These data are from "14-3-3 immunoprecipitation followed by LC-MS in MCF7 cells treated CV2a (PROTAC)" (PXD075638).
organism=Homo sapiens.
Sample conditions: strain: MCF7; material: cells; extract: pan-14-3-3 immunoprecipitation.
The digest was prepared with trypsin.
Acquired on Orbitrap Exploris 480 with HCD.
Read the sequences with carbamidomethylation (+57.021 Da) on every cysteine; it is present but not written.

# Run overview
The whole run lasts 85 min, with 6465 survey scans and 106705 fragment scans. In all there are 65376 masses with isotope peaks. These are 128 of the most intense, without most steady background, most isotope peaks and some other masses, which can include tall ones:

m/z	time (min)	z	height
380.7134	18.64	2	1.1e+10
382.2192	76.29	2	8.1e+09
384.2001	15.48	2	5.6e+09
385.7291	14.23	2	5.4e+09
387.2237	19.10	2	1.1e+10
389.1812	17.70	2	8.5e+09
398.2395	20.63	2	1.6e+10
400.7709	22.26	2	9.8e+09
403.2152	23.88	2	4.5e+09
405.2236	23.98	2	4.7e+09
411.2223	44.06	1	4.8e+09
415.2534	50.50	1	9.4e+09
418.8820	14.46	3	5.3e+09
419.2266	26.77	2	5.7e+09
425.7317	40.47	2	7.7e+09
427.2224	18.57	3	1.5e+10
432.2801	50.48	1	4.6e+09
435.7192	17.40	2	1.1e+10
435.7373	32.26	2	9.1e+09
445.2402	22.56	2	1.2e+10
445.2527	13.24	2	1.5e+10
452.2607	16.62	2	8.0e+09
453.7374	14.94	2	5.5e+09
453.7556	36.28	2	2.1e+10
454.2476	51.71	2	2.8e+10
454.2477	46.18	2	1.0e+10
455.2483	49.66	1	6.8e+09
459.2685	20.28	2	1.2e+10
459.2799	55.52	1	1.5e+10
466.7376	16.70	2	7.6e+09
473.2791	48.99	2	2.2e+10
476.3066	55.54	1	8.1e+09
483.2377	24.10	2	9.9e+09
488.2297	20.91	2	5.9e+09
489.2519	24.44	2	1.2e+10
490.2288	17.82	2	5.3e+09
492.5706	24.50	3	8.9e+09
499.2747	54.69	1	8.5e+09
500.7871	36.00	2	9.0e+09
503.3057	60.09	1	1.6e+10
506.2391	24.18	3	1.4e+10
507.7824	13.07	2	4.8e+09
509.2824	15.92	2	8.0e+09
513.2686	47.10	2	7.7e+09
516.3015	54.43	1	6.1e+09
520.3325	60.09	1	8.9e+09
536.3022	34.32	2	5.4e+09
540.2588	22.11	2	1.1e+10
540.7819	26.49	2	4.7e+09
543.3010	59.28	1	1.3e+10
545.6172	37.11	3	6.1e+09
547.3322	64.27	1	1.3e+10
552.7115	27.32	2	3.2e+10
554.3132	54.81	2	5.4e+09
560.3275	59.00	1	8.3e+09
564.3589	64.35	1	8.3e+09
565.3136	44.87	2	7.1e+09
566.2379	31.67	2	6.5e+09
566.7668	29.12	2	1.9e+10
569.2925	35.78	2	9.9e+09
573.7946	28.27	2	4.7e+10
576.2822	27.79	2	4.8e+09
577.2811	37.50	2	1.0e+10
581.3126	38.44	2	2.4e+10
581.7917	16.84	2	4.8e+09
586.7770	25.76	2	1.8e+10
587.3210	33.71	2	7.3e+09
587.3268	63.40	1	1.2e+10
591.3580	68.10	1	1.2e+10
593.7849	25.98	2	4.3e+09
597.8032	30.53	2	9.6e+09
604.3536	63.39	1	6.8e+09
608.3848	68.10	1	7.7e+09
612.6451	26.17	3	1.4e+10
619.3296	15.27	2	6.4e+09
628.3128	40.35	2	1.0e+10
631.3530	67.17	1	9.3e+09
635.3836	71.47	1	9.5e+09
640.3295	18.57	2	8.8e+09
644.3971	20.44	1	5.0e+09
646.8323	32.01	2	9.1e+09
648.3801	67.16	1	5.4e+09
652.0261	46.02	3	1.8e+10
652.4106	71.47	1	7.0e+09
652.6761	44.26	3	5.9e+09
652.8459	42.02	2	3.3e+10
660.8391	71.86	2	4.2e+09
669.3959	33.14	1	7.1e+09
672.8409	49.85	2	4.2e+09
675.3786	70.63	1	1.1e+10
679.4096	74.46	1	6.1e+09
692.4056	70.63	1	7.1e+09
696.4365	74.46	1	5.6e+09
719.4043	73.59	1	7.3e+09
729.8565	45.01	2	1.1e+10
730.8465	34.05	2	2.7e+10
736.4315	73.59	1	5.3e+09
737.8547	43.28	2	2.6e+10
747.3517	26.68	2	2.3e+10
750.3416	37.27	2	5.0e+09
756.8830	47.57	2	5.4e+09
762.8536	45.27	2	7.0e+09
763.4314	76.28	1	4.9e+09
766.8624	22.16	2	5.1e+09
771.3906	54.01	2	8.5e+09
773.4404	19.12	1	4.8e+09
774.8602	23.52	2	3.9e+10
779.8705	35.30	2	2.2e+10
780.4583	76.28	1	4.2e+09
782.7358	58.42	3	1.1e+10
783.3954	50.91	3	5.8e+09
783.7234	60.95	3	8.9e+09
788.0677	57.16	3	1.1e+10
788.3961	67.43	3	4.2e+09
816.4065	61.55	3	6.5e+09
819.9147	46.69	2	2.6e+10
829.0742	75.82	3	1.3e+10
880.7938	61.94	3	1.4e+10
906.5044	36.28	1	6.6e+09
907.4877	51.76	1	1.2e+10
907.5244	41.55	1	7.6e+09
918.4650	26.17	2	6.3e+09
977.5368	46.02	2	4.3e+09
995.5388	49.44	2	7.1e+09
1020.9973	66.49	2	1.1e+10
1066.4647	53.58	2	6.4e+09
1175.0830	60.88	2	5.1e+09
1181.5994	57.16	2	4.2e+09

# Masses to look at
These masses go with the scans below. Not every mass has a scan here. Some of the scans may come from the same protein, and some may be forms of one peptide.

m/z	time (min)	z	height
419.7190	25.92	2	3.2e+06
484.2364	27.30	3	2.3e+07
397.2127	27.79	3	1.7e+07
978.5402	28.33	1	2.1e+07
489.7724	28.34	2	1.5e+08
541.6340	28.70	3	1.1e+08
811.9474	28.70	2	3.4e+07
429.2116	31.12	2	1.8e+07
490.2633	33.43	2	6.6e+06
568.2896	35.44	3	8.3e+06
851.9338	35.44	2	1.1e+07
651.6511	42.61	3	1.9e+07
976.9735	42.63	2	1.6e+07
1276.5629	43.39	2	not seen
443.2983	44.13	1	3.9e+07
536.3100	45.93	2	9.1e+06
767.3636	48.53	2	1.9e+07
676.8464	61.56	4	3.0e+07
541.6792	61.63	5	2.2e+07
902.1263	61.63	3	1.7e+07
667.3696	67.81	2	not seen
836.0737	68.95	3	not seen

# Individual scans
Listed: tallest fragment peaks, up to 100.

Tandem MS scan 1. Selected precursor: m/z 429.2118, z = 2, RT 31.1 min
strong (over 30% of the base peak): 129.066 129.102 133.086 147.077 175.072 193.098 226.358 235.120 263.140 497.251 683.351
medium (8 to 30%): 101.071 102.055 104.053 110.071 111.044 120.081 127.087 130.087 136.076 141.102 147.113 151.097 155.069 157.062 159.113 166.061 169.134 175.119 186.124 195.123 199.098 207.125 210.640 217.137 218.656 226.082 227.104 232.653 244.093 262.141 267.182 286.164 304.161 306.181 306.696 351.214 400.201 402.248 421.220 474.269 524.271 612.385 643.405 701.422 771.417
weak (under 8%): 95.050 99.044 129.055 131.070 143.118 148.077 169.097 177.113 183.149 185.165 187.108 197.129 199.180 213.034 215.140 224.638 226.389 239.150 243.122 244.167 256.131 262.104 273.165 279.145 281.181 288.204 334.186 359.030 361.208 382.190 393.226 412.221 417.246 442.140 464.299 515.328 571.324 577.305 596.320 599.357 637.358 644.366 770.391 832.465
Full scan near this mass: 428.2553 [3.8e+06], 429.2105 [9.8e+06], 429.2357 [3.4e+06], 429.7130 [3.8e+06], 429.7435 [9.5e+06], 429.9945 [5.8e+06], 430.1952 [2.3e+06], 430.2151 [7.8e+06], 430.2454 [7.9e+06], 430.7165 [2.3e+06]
Assignment: SSSVPHPF (prob. 0.99)
From: Rho guanine nucleotide exchange factor 16 (ARHGEF16, Q5VV41)
Marked peaks: 147.08 [a2] | 497.25 [y4] | 263.14 [y2] | 175.07 [b2] | 683.35 [y6] | 244.09 [b3-H2O] | 120.08 [Imm-F] | 421.22 [internal-SVPH] | 157.06 [b2-H2O] | 400.20 [y3] | 110.07 [Imm-H] | 596.32 [y5] | 148.08 [y1-H2O] | 334.19 [internal-VPH] | 262.10 [b3] | 382.19 [y3-H2O] | 770.39 [y7]

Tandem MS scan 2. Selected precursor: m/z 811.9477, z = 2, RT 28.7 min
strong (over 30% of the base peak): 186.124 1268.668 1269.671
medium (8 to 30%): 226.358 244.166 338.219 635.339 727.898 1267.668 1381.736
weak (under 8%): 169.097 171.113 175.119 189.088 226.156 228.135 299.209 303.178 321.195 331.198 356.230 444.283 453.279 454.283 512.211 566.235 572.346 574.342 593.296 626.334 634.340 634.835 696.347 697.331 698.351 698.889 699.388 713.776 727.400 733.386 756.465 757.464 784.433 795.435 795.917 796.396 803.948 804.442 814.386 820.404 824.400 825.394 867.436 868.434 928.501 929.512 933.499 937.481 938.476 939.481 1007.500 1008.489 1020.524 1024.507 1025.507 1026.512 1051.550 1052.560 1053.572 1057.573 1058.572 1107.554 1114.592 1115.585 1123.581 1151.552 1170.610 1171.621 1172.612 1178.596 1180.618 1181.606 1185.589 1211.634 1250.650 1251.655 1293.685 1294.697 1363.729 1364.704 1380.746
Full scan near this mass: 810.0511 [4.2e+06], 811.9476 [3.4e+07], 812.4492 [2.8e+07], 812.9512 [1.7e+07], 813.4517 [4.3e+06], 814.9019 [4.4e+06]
Assignment: GLGKPGGQGDAIQLSPK (prob. 0.99)
From: Rho guanine nucleotide exchange factor 16 (ARHGEF16, Q5VV41)
Marked peaks: 244.17 [y2] | 338.22 [b4-H2O] | 1267.67 [y13] | 331.20 [y3] | 356.23 [b4] | 226.16 [y2-H2O] | 938.48 [b11] | 572.35 [y5] | 1250.65 [y13-NH3] | 756.47 [y7] | 228.14 [b3] | 171.11 [b2] | 444.28 [y4] | 928.50 [y9] | 634.34 [y13^2] | 867.44 [b10] | 453.28 [b5] | 1170.61 [y12] | 1051.55 [b12]

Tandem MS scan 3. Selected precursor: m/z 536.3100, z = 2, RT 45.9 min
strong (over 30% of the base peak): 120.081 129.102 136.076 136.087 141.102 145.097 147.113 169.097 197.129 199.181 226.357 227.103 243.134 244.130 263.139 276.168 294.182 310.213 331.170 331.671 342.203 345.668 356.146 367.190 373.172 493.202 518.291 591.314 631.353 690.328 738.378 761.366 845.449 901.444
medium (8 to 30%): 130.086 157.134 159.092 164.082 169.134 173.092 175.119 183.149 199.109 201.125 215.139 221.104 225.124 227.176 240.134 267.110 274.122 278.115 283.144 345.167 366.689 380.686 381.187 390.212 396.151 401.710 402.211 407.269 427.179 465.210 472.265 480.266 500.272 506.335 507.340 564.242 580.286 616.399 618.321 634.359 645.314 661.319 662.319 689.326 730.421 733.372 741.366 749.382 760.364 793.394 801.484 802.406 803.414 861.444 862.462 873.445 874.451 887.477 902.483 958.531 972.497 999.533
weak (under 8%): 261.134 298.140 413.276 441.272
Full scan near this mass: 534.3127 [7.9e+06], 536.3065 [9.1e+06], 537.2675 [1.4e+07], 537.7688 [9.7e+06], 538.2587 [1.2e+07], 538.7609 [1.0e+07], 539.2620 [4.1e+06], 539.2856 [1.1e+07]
Assignment: ILDVLGASQR (prob. 0.85)
From: Rho guanine nucleotide exchange factor 16 (ARHGEF16, Q5VV41)
Marked peaks: 845.45 [y8] | 199.18 [a2] | 631.35 [y6] | 342.20 [b3] | 730.42 [y7] | 227.18 [b2] | 958.53 [y9] | 175.12 [y1] | 390.21 [y3] | 413.28 [a4] | 441.27 [b4]

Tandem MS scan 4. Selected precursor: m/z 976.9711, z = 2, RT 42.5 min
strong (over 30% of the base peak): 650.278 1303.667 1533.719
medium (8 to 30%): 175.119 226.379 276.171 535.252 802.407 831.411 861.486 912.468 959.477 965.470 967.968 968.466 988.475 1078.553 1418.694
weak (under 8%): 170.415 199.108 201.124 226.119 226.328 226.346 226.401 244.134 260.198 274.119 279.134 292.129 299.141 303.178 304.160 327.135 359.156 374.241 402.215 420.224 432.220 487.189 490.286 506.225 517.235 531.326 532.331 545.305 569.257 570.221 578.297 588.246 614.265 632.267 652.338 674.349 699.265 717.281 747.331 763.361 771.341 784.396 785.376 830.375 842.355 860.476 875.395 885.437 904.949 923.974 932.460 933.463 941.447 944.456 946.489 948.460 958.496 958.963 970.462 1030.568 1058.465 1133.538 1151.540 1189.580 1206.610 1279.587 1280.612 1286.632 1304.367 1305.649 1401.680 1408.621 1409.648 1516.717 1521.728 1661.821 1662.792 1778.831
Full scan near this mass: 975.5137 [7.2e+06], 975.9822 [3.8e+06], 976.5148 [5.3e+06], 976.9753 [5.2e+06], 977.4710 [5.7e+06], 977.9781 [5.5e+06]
Assignment: GSFKDDPQLYQEIQER (prob. 0.99)
From: Rho guanine nucleotide exchange factor 16 (ARHGEF16, Q5VV41)
Marked peaks: 1303.67 [y10] | 650.28 [b6] | 1533.72 [y12] | 965.47 [y7] | 1418.69 [y11] | 968.47 [parent-NH3^2] | 535.25 [b5] | 175.12 [y1] | 802.41 [y6] | 831.41 [y13^2] | 1078.55 [y8] | 967.97 [parent-H2O^2] | 276.17 [internal-FK] | 988.48 [b9] | 904.95 [y14^2] | 545.31 [y4] | 432.22 [y3] | 674.35 [y5] | 632.27 [b6-H2O] | 359.16 [internal-KDD] | 506.23 [internal-FKDD] | 1206.61 [y9] | 1151.54 [b10] | 274.12 [b3-H2O] | 875.40 [b8] | 402.22 [b4-H2O] | 226.12 [internal-PQ] | 1286.63 [y10-NH3] | 304.16 [y2] | 1521.73 [b13] | 948.46 [y15^2] | 1661.82 [y13] | 420.22 [b4] | 652.34 [y10^2] | 1279.59 [b11] | 1778.83 [b15] | 784.40 [y6-H2O] | 785.38 [y6-NH3] | 1189.58 [y9-NH3] | 747.33 [b7] | 970.46 [b9-H2O] | 292.13 [b3]

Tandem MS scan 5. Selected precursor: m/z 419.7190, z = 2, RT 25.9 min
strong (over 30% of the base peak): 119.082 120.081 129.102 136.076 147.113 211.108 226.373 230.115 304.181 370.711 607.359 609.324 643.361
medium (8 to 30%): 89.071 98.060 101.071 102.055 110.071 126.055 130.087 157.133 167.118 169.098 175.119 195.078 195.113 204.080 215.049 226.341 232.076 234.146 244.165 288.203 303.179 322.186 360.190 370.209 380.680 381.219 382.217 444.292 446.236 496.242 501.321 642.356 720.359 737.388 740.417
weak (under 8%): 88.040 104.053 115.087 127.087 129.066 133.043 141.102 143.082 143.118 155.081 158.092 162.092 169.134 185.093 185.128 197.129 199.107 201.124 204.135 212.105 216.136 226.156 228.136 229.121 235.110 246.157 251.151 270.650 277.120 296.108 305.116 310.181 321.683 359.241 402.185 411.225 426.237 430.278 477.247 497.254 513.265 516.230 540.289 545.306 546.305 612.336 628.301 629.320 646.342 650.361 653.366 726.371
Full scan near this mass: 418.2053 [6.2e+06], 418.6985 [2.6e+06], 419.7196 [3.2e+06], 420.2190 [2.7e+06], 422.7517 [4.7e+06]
Assignment: TQLDFSK (prob. 0.99)
From: Rho guanine nucleotide exchange factor 16 (ARHGEF16, Q5VV41)
Marked peaks: 609.32 [y5] | 129.10 [y1-H2O] | 147.11 [y1] | 120.08 [Imm-F] | 230.12 [b2] | 381.22 [y3] | 720.36 [y6-NH3] | 234.15 [y2] | 130.09 [y1-NH3] | 101.07 [Imm-Q] | 496.24 [y4] | 737.39 [y6] | 360.19 [y6-H2O^2] | 212.11 [b2-H2O] | 88.04 [Imm-D] | 216.14 [y2-H2O]

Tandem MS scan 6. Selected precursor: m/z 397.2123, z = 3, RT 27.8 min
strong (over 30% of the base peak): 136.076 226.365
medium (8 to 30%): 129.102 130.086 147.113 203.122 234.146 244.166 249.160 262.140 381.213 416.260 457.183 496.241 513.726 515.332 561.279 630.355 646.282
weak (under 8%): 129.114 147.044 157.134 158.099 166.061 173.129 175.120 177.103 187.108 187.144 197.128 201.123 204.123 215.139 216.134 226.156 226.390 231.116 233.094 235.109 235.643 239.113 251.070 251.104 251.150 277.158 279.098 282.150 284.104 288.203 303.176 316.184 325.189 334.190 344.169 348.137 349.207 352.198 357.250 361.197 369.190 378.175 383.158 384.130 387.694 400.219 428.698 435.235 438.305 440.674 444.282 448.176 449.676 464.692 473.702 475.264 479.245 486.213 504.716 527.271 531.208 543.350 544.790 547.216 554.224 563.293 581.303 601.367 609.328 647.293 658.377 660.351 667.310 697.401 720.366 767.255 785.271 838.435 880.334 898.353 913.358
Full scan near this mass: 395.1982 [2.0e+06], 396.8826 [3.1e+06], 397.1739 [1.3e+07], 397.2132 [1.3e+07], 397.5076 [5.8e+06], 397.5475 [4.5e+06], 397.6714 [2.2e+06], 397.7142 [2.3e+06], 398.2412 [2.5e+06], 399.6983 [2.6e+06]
Compared with scan 5, this peptide measures about 351.19 Da heavier. Recurring here: that scan's y1, y2, y3, y4 and y5. Moved by the same mass: that scan's b2 to 581.30 (b5 here).
Assignment: TLHTQLDFSK (prob. 0.99)
From: Rho guanine nucleotide exchange factor 16 (ARHGEF16, Q5VV41)
Marked peaks: 129.10 [y1-H2O] | 147.11 [y1] | 496.24 [y4] | 234.15 [y2] | 130.09 [y1-NH3] | 381.21 [y3] | 563.29 [b5-H2O] | 187.14 [a2] | 838.44 [y7] | 609.33 [y5] | 581.30 [b5] | 352.20 [b3] | 334.19 [b3-H2O] | 216.13 [y2-H2O] | 479.25 [y8-H2O^2] | 197.13 [b2-H2O] | 544.79 [y9^2] | 282.15 [b5-H2O^2] | 435.24 [b4-H2O] | 215.14 [b2]

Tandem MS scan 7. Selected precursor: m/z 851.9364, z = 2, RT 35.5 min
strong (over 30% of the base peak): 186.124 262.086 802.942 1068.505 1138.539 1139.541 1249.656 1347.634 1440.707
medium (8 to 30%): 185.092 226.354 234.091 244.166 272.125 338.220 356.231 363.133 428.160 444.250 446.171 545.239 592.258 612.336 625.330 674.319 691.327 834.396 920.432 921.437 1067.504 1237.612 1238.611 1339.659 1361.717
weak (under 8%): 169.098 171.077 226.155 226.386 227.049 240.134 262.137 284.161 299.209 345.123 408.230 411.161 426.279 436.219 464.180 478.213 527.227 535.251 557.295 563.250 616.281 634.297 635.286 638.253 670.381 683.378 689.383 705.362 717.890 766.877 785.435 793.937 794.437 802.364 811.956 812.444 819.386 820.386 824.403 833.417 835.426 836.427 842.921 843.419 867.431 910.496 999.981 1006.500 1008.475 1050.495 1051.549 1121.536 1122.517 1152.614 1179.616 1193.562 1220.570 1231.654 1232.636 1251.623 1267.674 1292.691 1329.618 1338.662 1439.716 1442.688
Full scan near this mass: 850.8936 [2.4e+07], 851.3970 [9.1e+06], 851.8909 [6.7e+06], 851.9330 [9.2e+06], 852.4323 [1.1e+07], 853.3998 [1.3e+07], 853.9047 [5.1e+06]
Against scan 2, the neutral mass is about 79.98 Da heavier. The peaks in common include scan 2's b4, b10, b12 and y2. Moved by the same mass, divided by the ion's charge: that scan's y7 to 836.43, y9 to 1008.48, y13 to 1347.63, y13^2 to 674.32.
Assignment: GLGKPGGQGDAIQLS(ph)PK (prob. 0.90)
From: Rho guanine nucleotide exchange factor 16 (ARHGEF16, Q5VV41)
Marked peaks: 802.94 [parent-H3PO4^2] | 1249.66 [y13-H3PO4] | 1347.63 [y13] | 921.44 [b11-NH3] | 338.22 [b4-H2O] | 244.17 [y2] | 1361.72 [b15-H3PO4] | 674.32 [y13^2] | 625.33 [y13-H3PO4^2] | 356.23 [b4] | 819.39 [y7-NH3] | 717.89 [y15-H3PO4^2] | 836.43 [y7] | 766.88 [y15^2] | 843.42 [parent-NH3^2] | 1051.55 [b12] | 867.43 [b10] | 1442.69 [b15-NH3] | 1008.48 [y9] | 1179.62 [b13] | 634.30 [y5-H2O] | 689.38 [y14-H3PO4^2] | 635.29 [y5-NH3] | 411.16 [y3] | 1329.62 [y13-H2O] | 1193.56 [y11] | 842.92 [parent-H2O^2] | 1152.61 [y12-H3PO4] | 910.50 [y9-H3PO4] | 426.28 [y4-H3PO4] | 1292.69 [b14] | 226.16 [y2-H2O] | 299.21 [internal-LGK]

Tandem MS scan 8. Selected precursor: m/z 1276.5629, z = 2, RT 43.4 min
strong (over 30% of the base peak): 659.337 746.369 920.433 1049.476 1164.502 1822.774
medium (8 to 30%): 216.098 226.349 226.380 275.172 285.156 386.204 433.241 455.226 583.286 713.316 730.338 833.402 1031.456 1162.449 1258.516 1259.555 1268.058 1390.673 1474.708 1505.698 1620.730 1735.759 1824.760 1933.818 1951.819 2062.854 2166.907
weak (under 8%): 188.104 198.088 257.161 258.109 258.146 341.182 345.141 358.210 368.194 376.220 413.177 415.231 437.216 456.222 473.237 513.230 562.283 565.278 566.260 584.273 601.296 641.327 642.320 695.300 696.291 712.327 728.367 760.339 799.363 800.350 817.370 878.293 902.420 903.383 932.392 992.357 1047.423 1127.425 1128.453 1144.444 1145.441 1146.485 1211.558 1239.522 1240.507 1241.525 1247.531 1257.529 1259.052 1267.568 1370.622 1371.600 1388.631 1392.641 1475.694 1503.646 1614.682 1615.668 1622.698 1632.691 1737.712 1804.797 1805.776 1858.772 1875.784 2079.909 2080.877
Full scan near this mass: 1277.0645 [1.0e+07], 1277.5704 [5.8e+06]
Assignment: GLNTSQESDDDILDESSSPEGTQK (prob. 0.99)
From: Rho guanine nucleotide exchange factor 16 (ARHGEF16, Q5VV41)
Marked peaks: 659.34 [y6] | 1164.50 [y11] | 920.43 [y9] | 1822.77 [y17] | 1049.48 [y10] | 746.37 [y7] | 833.40 [y8] | 1951.82 [y18] | 433.24 [y4] | 1390.67 [y13] | 1735.76 [y16] | 1505.70 [y14] | 1620.73 [y15] | 216.10 [internal-NT] | 2166.91 [y20] | 730.34 [b7] | 386.20 [b4] | 1258.52 [b12-NH3] | 2062.85 [y19-NH3] | 455.23 [b5-H2O] | 1162.45 [b11] | 713.32 [b7-NH3] | 583.29 [b6-H2O] | 285.16 [b3] | 1268.06 [parent-NH3^2] | 275.17 [y2] | 1933.82 [y18-H2O] | 1257.53 [b12-H2O] | 712.33 [b7-H2O] | 641.33 [y6-H2O] | 376.22 [y3] | 473.24 [b5] | 601.30 [b6] | 1146.49 [y11-H2O] | 584.27 [b6-NH3] | 1145.44 [b11-H2O 13C] | 258.15 [y2-NH3] | 1503.65 [b14] | 198.09 [internal-NT-H2O] | 1371.60 [b13-NH3] | 1144.44 [b11-H2O] | 1388.63 [b13] | 562.28 [y5] | 368.19 [b4-H2O] | 257.16 [a3] | 800.35 [b8-NH3] | 817.37 [b8] | 188.10 [internal-NT-CO] | 415.23 [y4-H2O] | 258.11 [internal-QE] | 932.39 [b9] | 345.14 [internal-SQE] | 1047.42 [b10] | 1632.69 [b15] | 1875.78 [b18-H2O] | 513.23 [internal-PEGTQ] | 1615.67 [b15-NH3] | 799.36 [b8-H2O] | 902.42 [y9-H2O] | 903.38 [y17-NH3^2] | 1614.68 [b15-H2O] | 358.21 [y3-H2O]

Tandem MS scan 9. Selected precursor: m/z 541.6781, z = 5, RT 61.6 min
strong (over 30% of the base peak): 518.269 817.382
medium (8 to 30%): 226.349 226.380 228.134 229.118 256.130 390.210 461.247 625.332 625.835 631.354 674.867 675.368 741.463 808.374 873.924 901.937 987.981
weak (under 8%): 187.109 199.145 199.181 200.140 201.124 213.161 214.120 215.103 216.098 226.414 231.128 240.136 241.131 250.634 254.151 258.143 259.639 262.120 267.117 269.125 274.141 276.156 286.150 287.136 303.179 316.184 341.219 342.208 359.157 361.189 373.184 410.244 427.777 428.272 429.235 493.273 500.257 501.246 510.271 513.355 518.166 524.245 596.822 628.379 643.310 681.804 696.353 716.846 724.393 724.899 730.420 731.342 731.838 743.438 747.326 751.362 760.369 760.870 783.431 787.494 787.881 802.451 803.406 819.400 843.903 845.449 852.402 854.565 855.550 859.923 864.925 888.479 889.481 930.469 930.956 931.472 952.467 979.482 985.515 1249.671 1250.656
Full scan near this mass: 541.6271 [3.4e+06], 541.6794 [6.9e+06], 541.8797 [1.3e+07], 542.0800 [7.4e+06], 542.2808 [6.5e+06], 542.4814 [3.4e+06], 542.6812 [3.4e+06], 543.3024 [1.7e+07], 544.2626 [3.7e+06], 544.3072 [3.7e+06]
Against scan 3, the neutral mass is about 1632.75 Da heavier. Recurring here: scan 3's y3, y6, y7 and y8.
Assignment: ATVTQMEHHHLFSNILDVLGASQR (prob. 0.98)
From: Rho guanine nucleotide exchange factor 16 (ARHGEF16, Q5VV41)
Marked peaks: 518.27 [y5] | 817.38 [b14^2] | 987.98 [b17^2] | 631.35 [y6] | 873.92 [b15^2] | 390.21 [y3] | 461.25 [y4] | 808.37 [b14-H2O^2] | 229.12 [internal-LD] | 228.13 [internal-NI] | 845.45 [y8] | 200.14 [internal-NI-CO] | 316.18 [y6^2] | 341.22 [internal-NIL] | 187.11 [internal-DV-CO] | 269.13 [internal-ASQ-H2O] | 716.85 [b12^2] | 501.25 [y5-NH3] | 201.12 [internal-TV] | 254.15 [b3-H2O] | 751.36 [b13-H2O^2] | 303.18 [y2] | 287.14 [internal-ASQ] | 216.10 [internal-SQ] | 643.31 [b11^2] | 250.63 [y5-H2O^2] | 864.93 [b15-H2O^2] | 500.26 [y5-H2O] | 730.42 [y7] | 286.15 [y2-NH3] | 215.10 [internal-DV] | 373.18 [y3-NH3] | 259.64 [y5^2] | 213.16 [internal-VL] | 930.47 [b16^2] | 231.13 [y4^2]

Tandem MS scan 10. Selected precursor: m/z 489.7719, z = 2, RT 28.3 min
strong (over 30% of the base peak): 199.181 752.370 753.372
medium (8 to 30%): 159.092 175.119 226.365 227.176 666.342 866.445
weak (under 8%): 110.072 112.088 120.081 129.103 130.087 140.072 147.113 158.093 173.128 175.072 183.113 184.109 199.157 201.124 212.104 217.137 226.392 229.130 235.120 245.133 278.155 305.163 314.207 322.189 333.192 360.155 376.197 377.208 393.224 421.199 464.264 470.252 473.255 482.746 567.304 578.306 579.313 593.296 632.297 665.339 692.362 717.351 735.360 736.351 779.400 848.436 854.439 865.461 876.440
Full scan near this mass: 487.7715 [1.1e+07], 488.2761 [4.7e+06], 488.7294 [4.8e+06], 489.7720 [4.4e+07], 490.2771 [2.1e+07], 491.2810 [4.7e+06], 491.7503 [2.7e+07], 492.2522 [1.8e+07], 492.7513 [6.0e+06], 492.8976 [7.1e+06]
Assignment: LISSNAAFR (prob. 0.99)
From: Rho guanine nucleotide exchange factor 16 (ARHGEF16, Q5VV41)
Marked peaks: 199.18 [a2] | 752.37 [y7] | 227.18 [b2] | 175.12 [y1] | 665.34 [y6] | 578.31 [y5] | 464.26 [y4] | 322.19 [y2] | 848.44 [y8-NH3] | 393.22 [y3] | 158.09 [y1-NH3] | 120.08 [Imm-F] | 376.20 [y3-NH3] | 360.16 [internal-SSNA] | 305.16 [y2-NH3] | 112.09 [Imm-R-NH3] | 865.46 [y8] | 314.21 [b3]

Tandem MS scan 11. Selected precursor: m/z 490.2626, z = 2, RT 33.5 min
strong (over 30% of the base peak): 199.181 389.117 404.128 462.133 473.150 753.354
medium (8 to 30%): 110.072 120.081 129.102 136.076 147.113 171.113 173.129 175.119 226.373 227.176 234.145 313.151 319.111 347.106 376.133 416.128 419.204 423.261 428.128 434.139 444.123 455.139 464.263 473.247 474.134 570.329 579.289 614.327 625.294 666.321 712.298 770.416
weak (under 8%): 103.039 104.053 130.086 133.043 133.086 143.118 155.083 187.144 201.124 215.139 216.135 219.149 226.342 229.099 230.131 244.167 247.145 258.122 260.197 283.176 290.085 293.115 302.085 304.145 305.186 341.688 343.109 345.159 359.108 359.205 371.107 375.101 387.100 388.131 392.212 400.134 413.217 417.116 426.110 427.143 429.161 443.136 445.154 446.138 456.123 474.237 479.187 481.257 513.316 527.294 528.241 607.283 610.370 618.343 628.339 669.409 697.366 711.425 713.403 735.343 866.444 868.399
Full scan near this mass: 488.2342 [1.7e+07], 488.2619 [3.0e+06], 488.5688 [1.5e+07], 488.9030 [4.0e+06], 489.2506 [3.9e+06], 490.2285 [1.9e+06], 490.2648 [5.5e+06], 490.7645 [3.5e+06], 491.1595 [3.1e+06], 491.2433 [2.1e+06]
Relative to scan 10, the neutral mass is about 0.98 Da heavier. Recurring here: scan 10's b2, y1 and y4. Shifted by that mass: scan 10's y5 to 579.29, y6 to 666.32, y7 to 753.35, y8 to 866.44.
Assignment: LISSN(deam)AAFR (prob. 0.99)
From: Rho guanine nucleotide exchange factor 16 (ARHGEF16, Q5VV41)
Marked peaks: 753.35 [y7] | 199.18 [a2] | 464.26 [y4] | 120.08 [Imm-F] | 227.18 [b2] | 175.12 [y1] | 579.29 [y5] | 666.32 [y6] | 481.26 [parent-H2O^2] | 866.44 [y8] | 735.34 [y7-H2O]

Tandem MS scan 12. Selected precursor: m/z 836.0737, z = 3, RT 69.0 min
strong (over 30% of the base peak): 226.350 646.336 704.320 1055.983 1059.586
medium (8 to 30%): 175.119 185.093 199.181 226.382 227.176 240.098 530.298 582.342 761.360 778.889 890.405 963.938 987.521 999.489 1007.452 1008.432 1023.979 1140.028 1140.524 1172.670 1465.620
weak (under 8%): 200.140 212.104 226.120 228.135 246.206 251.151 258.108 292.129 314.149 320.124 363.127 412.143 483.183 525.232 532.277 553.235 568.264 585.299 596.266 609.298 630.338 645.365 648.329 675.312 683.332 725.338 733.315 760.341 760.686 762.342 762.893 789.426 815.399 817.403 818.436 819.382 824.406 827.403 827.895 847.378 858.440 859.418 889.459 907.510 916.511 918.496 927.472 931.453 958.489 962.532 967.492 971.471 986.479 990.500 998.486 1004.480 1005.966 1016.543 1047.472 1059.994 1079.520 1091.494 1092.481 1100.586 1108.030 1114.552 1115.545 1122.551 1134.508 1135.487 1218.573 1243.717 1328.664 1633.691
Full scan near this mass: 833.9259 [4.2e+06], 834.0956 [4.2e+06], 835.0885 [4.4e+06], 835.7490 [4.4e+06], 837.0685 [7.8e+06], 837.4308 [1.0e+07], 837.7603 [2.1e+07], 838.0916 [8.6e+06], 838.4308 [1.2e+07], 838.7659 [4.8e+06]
Assignment: LLPAPSFSLDDMDVDKDPGGM(ox)LR isolated at M+1 (prob. 0.70); else LLPAPSFSLDDMDVDKDP(ox)GGMLR isolated at M+1 (prob. 0.30)
The doubt is over which residue is modified.
From: Rho guanine nucleotide exchange factor 16 (ARHGEF16, Q5VV41)
Marked peaks (best match): 646.34 [y6] | 1055.98 [y19^2] | 199.18 [a2] | 1140.52 [y21^2 13C] | 890.41 [y16^2] | 1007.45 [y18^2] | 1140.03 [y21^2] | 227.18 [b2] | 1023.98 [y19-CH4SO^2] | 963.94 [y17^2] | 175.12 [y1] | 582.34 [y6-CH4SO] | 761.36 [y7] | 1091.49 [y20^2] | 212.10 [internal-PGG] | 1004.48 [y9] | 532.28 [internal-PSFSL] | 675.31 [y12^2] | 986.48 [y9-H2O] | 1108.03 [y21-CH4SO^2] | 1047.47 [y19-NH3^2] | 889.46 [y8] | 1218.57 [y11] | 998.49 [b19-H2O^2]

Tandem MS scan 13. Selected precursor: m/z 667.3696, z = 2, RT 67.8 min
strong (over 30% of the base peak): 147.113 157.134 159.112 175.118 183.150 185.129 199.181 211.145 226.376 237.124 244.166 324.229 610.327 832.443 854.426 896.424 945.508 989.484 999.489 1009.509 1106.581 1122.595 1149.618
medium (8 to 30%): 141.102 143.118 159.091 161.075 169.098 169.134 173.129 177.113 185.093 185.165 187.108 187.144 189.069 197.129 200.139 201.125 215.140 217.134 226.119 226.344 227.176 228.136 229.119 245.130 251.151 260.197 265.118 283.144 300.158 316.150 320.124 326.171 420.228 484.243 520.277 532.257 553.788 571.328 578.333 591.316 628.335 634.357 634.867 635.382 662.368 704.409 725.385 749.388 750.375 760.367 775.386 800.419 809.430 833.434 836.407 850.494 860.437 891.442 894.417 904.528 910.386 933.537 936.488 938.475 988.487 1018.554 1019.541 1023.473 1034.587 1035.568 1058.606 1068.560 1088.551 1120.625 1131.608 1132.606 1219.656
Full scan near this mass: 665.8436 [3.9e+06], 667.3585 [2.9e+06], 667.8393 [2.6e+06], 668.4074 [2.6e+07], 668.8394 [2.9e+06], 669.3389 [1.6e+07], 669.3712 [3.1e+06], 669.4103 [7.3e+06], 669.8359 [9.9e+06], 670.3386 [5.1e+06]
Assignment: LPLLM(ox)DTLCLK isolated at M+1 (prob. 0.99)
From: Rho guanine nucleotide exchange factor 16 (ARHGEF16, Q5VV41)
Marked peaks: 610.33 [y10^2] | 211.15 [b2] | 183.15 [a2] | 147.11 [y1] | 1009.51 [y8] | 896.42 [y7] | 945.51 [y8-CH4SO] | 1122.60 [y9] | 324.23 [b3] | 749.39 [y6] | 420.23 [y3] | 634.36 [y5] | 634.87 [parent-CH4SO^2] | 1219.66 [y10] | 260.20 [y2] | 635.38 [b6-CH4SO] | 800.42 [b7]

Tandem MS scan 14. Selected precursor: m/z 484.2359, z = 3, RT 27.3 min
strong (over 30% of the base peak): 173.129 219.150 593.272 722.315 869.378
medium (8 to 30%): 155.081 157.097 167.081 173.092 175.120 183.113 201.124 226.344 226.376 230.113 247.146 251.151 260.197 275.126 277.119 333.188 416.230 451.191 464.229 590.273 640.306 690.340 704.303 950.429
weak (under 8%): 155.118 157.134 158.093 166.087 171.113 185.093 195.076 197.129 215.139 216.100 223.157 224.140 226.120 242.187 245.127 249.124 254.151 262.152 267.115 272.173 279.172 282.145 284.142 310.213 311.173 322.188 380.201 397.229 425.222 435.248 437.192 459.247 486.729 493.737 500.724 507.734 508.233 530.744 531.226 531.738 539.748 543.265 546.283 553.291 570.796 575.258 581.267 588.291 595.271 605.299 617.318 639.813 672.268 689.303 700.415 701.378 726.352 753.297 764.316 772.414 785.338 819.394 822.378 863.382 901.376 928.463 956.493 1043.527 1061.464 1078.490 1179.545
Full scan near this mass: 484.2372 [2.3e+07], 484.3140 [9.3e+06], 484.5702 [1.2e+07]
Assignment: ATVTQMEHHHLF (prob. 0.99)
From: Rho guanine nucleotide exchange factor 16 (ARHGEF16, Q5VV41)
Marked peaks: 173.09 [b2] | 590.27 [y9^2] | 950.43 [y7] | 416.23 [y3] | 155.08 [b2-H2O] | 690.34 [y5] | 553.29 [y4] | 279.17 [y2] | 254.15 [b3-H2O] | 639.81 [y10^2] | 819.39 [y6] | 166.09 [y1] | 1061.46 [y8-NH3] | 1179.55 [y9] | 539.75 [y8^2] | 530.74 [y8-H2O^2] | 581.27 [y9-H2O^2] | 1078.49 [y8]

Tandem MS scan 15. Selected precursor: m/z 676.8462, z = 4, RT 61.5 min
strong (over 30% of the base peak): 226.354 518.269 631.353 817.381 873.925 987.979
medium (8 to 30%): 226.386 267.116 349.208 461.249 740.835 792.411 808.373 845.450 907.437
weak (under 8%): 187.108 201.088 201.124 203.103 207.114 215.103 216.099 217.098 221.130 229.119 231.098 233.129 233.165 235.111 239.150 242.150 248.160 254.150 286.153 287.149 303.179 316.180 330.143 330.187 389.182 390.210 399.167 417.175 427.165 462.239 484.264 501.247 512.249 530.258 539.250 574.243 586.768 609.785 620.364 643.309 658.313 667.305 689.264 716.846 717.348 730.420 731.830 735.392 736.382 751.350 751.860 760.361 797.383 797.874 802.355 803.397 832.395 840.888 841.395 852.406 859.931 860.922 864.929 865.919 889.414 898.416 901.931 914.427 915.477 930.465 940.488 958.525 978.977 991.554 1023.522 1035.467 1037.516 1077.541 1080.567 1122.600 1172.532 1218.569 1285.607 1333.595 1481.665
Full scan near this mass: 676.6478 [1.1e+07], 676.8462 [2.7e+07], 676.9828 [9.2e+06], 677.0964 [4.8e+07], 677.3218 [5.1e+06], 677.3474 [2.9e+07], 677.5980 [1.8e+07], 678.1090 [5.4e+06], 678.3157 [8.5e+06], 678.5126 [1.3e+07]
Same neutral mass as scan 9, at another charge and at about the same time. Shared peaks include that scan's y2, y3, y4, y5, y6, y6^2, y7 and y8.
Assignment: ATVTQMEHHHLFSNILDVLGASQR (prob. 0.99)
From: Rho guanine nucleotide exchange factor 16 (ARHGEF16, Q5VV41)
Marked peaks: 518.27 [y5] | 987.98 [b17^2] | 817.38 [b14^2] | 631.35 [y6] | 873.93 [b15^2] | 845.45 [y8] | 461.25 [y4] | 808.37 [b14-H2O^2] | 390.21 [y3] | 1037.52 [b18^2] | 730.42 [y7] | 229.12 [internal-LD] | 316.18 [y6^2] | 201.12 [internal-TV] | 930.47 [b16^2] | 1285.61 [b11] | 717.35 [b12^2 13C] | 643.31 [b11^2] | 978.98 [b17-H2O^2] | 586.77 [b10^2] | 187.11 [internal-DV-CO] | 716.85 [b12^2] | 501.25 [y5-NH3] | 254.15 [b3-H2O] | 760.36 [b13^2] | 303.18 [y2] | 751.35 [b13-H2O^2] | 1172.53 [b10] | 958.53 [y9] | 1035.47 [b9] | 216.10 [internal-SQ] | 462.24 [internal-LFSN] | 286.15 [y2-NH3] | 898.42 [b8] | 242.15 [internal-LGA] | 215.10 [internal-DV]

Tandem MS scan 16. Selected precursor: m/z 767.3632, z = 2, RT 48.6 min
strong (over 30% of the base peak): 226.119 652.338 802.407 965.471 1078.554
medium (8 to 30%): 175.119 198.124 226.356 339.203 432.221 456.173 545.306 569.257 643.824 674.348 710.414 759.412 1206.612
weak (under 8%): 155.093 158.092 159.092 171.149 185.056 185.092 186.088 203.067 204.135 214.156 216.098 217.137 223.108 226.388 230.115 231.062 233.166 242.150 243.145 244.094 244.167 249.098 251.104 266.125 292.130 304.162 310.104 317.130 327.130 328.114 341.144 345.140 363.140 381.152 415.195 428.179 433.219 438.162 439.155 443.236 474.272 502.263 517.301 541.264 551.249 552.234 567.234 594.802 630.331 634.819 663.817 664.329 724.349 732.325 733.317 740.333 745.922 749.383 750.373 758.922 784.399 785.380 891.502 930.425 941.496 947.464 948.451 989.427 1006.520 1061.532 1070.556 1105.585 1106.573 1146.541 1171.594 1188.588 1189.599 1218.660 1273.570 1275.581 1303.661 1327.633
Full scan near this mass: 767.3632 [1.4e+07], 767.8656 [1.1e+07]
Relative to scan 4, the neutral mass is about 419.22 Da lighter. Recurring here: that scan's y4, y5, y6, y7, y8, y9, y10 and y10^2. Moved by the same mass: scan 4's b6 to 231.06 (b2 here), b7 to 328.11 (b3 here), b8 to 456.17 (b4 here), b9 to 569.26 (b5 here), b10 to 732.33 (b6 here).
Assignment: DDPQLYQEIQER (prob. 0.99)
From: Rho guanine nucleotide exchange factor 16 (ARHGEF16, Q5VV41)
Marked peaks: 965.47 [y7] | 226.12 [internal-PQ] | 1078.55 [y8] | 802.41 [y6] | 652.34 [y10^2] | 456.17 [b4] | 339.20 [internal-PQL] | 674.35 [y5] | 569.26 [b5] | 175.12 [y1] | 432.22 [y3] | 643.82 [y10-NH3^2] | 1206.61 [y9] | 545.31 [y4] | 198.12 [internal-PQ-CO] | 304.16 [y2] | 732.33 [b6] | 785.38 [y6-NH3] | 438.16 [b4-H2O] | 1303.66 [y10] | 328.11 [b3] | 948.45 [y7-NH3] | 231.06 [b2] | 541.26 [a5] | 203.07 [a2] | 989.43 [b8] | 502.26 [internal-PQLY] | 1061.53 [y8-NH3] | 784.40 [y6-H2O] | 310.10 [b3-H2O] | 341.14 [internal-DPQ] | 242.15 [internal-QL] | 594.80 [y9-H2O^2] | 947.46 [y7-H2O] | 292.13 [internal-YQ] | 415.20 [y3-NH3] | 214.16 [internal-QL-CO] | 552.23 [b5-NH3] | 158.09 [y1-NH3] | 428.18 [a4] | 551.25 [b5-H2O]

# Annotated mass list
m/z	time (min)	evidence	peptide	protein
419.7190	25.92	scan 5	TQLDFSK	ARHGEF16
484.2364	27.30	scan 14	ATVTQMEHHHLF	ARHGEF16
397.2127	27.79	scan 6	TLHTQLDFSK	ARHGEF16
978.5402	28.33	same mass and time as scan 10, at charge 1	LISSNAAFR	ARHGEF16
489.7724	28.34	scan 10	LISSNAAFR	ARHGEF16
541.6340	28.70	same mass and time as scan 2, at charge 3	GLGKPGGQGDAIQLSPK	ARHGEF16
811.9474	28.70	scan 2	GLGKPGGQGDAIQLSPK	ARHGEF16
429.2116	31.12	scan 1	SSSVPHPF	ARHGEF16
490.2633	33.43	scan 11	LISSN(deam)AAFR	ARHGEF16
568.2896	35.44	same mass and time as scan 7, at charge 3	GLGKPGGQGDAIQLS(ph)PK	ARHGEF16
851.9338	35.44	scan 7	GLGKPGGQGDAIQLS(ph)PK	ARHGEF16
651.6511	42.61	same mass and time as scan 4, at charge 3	GSFKDDPQLYQEIQER	ARHGEF16
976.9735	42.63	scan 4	GSFKDDPQLYQEIQER	ARHGEF16
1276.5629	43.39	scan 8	GLNTSQESDDDILDESSSPEGTQK	ARHGEF16
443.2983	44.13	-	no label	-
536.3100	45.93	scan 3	ILDVLGASQR	ARHGEF16
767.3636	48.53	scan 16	DDPQLYQEIQER	ARHGEF16
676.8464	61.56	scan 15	ATVTQMEHHHLFSNILDVLGASQR	ARHGEF16
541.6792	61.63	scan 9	ATVTQMEHHHLFSNILDVLGASQR	ARHGEF16
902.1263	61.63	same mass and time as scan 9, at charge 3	ATVTQMEHHHLFSNILDVLGASQR	ARHGEF16
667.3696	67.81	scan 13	LPLLM(ox)DTLCLK isolated at M+1	ARHGEF16
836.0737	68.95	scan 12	LLPAPSFSLDDMDVDKDPGGM(ox)LR isolated at M+1 (site uncertain)	ARHGEF16

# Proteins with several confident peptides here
- Scans 1, 2, 3, 4, 5, 6, 7, 8, 9, 10, 11, 12, 13, 14, 15 and 16: 13 peptides of Rho guanine nucleotide exchange factor 16 (ARHGEF16, Q5VV41). These scans cover residues 124-146, 160-176, 207-246, 318-341, 391-399, 430-440, 480-489 and 576-583 of its 709 residues.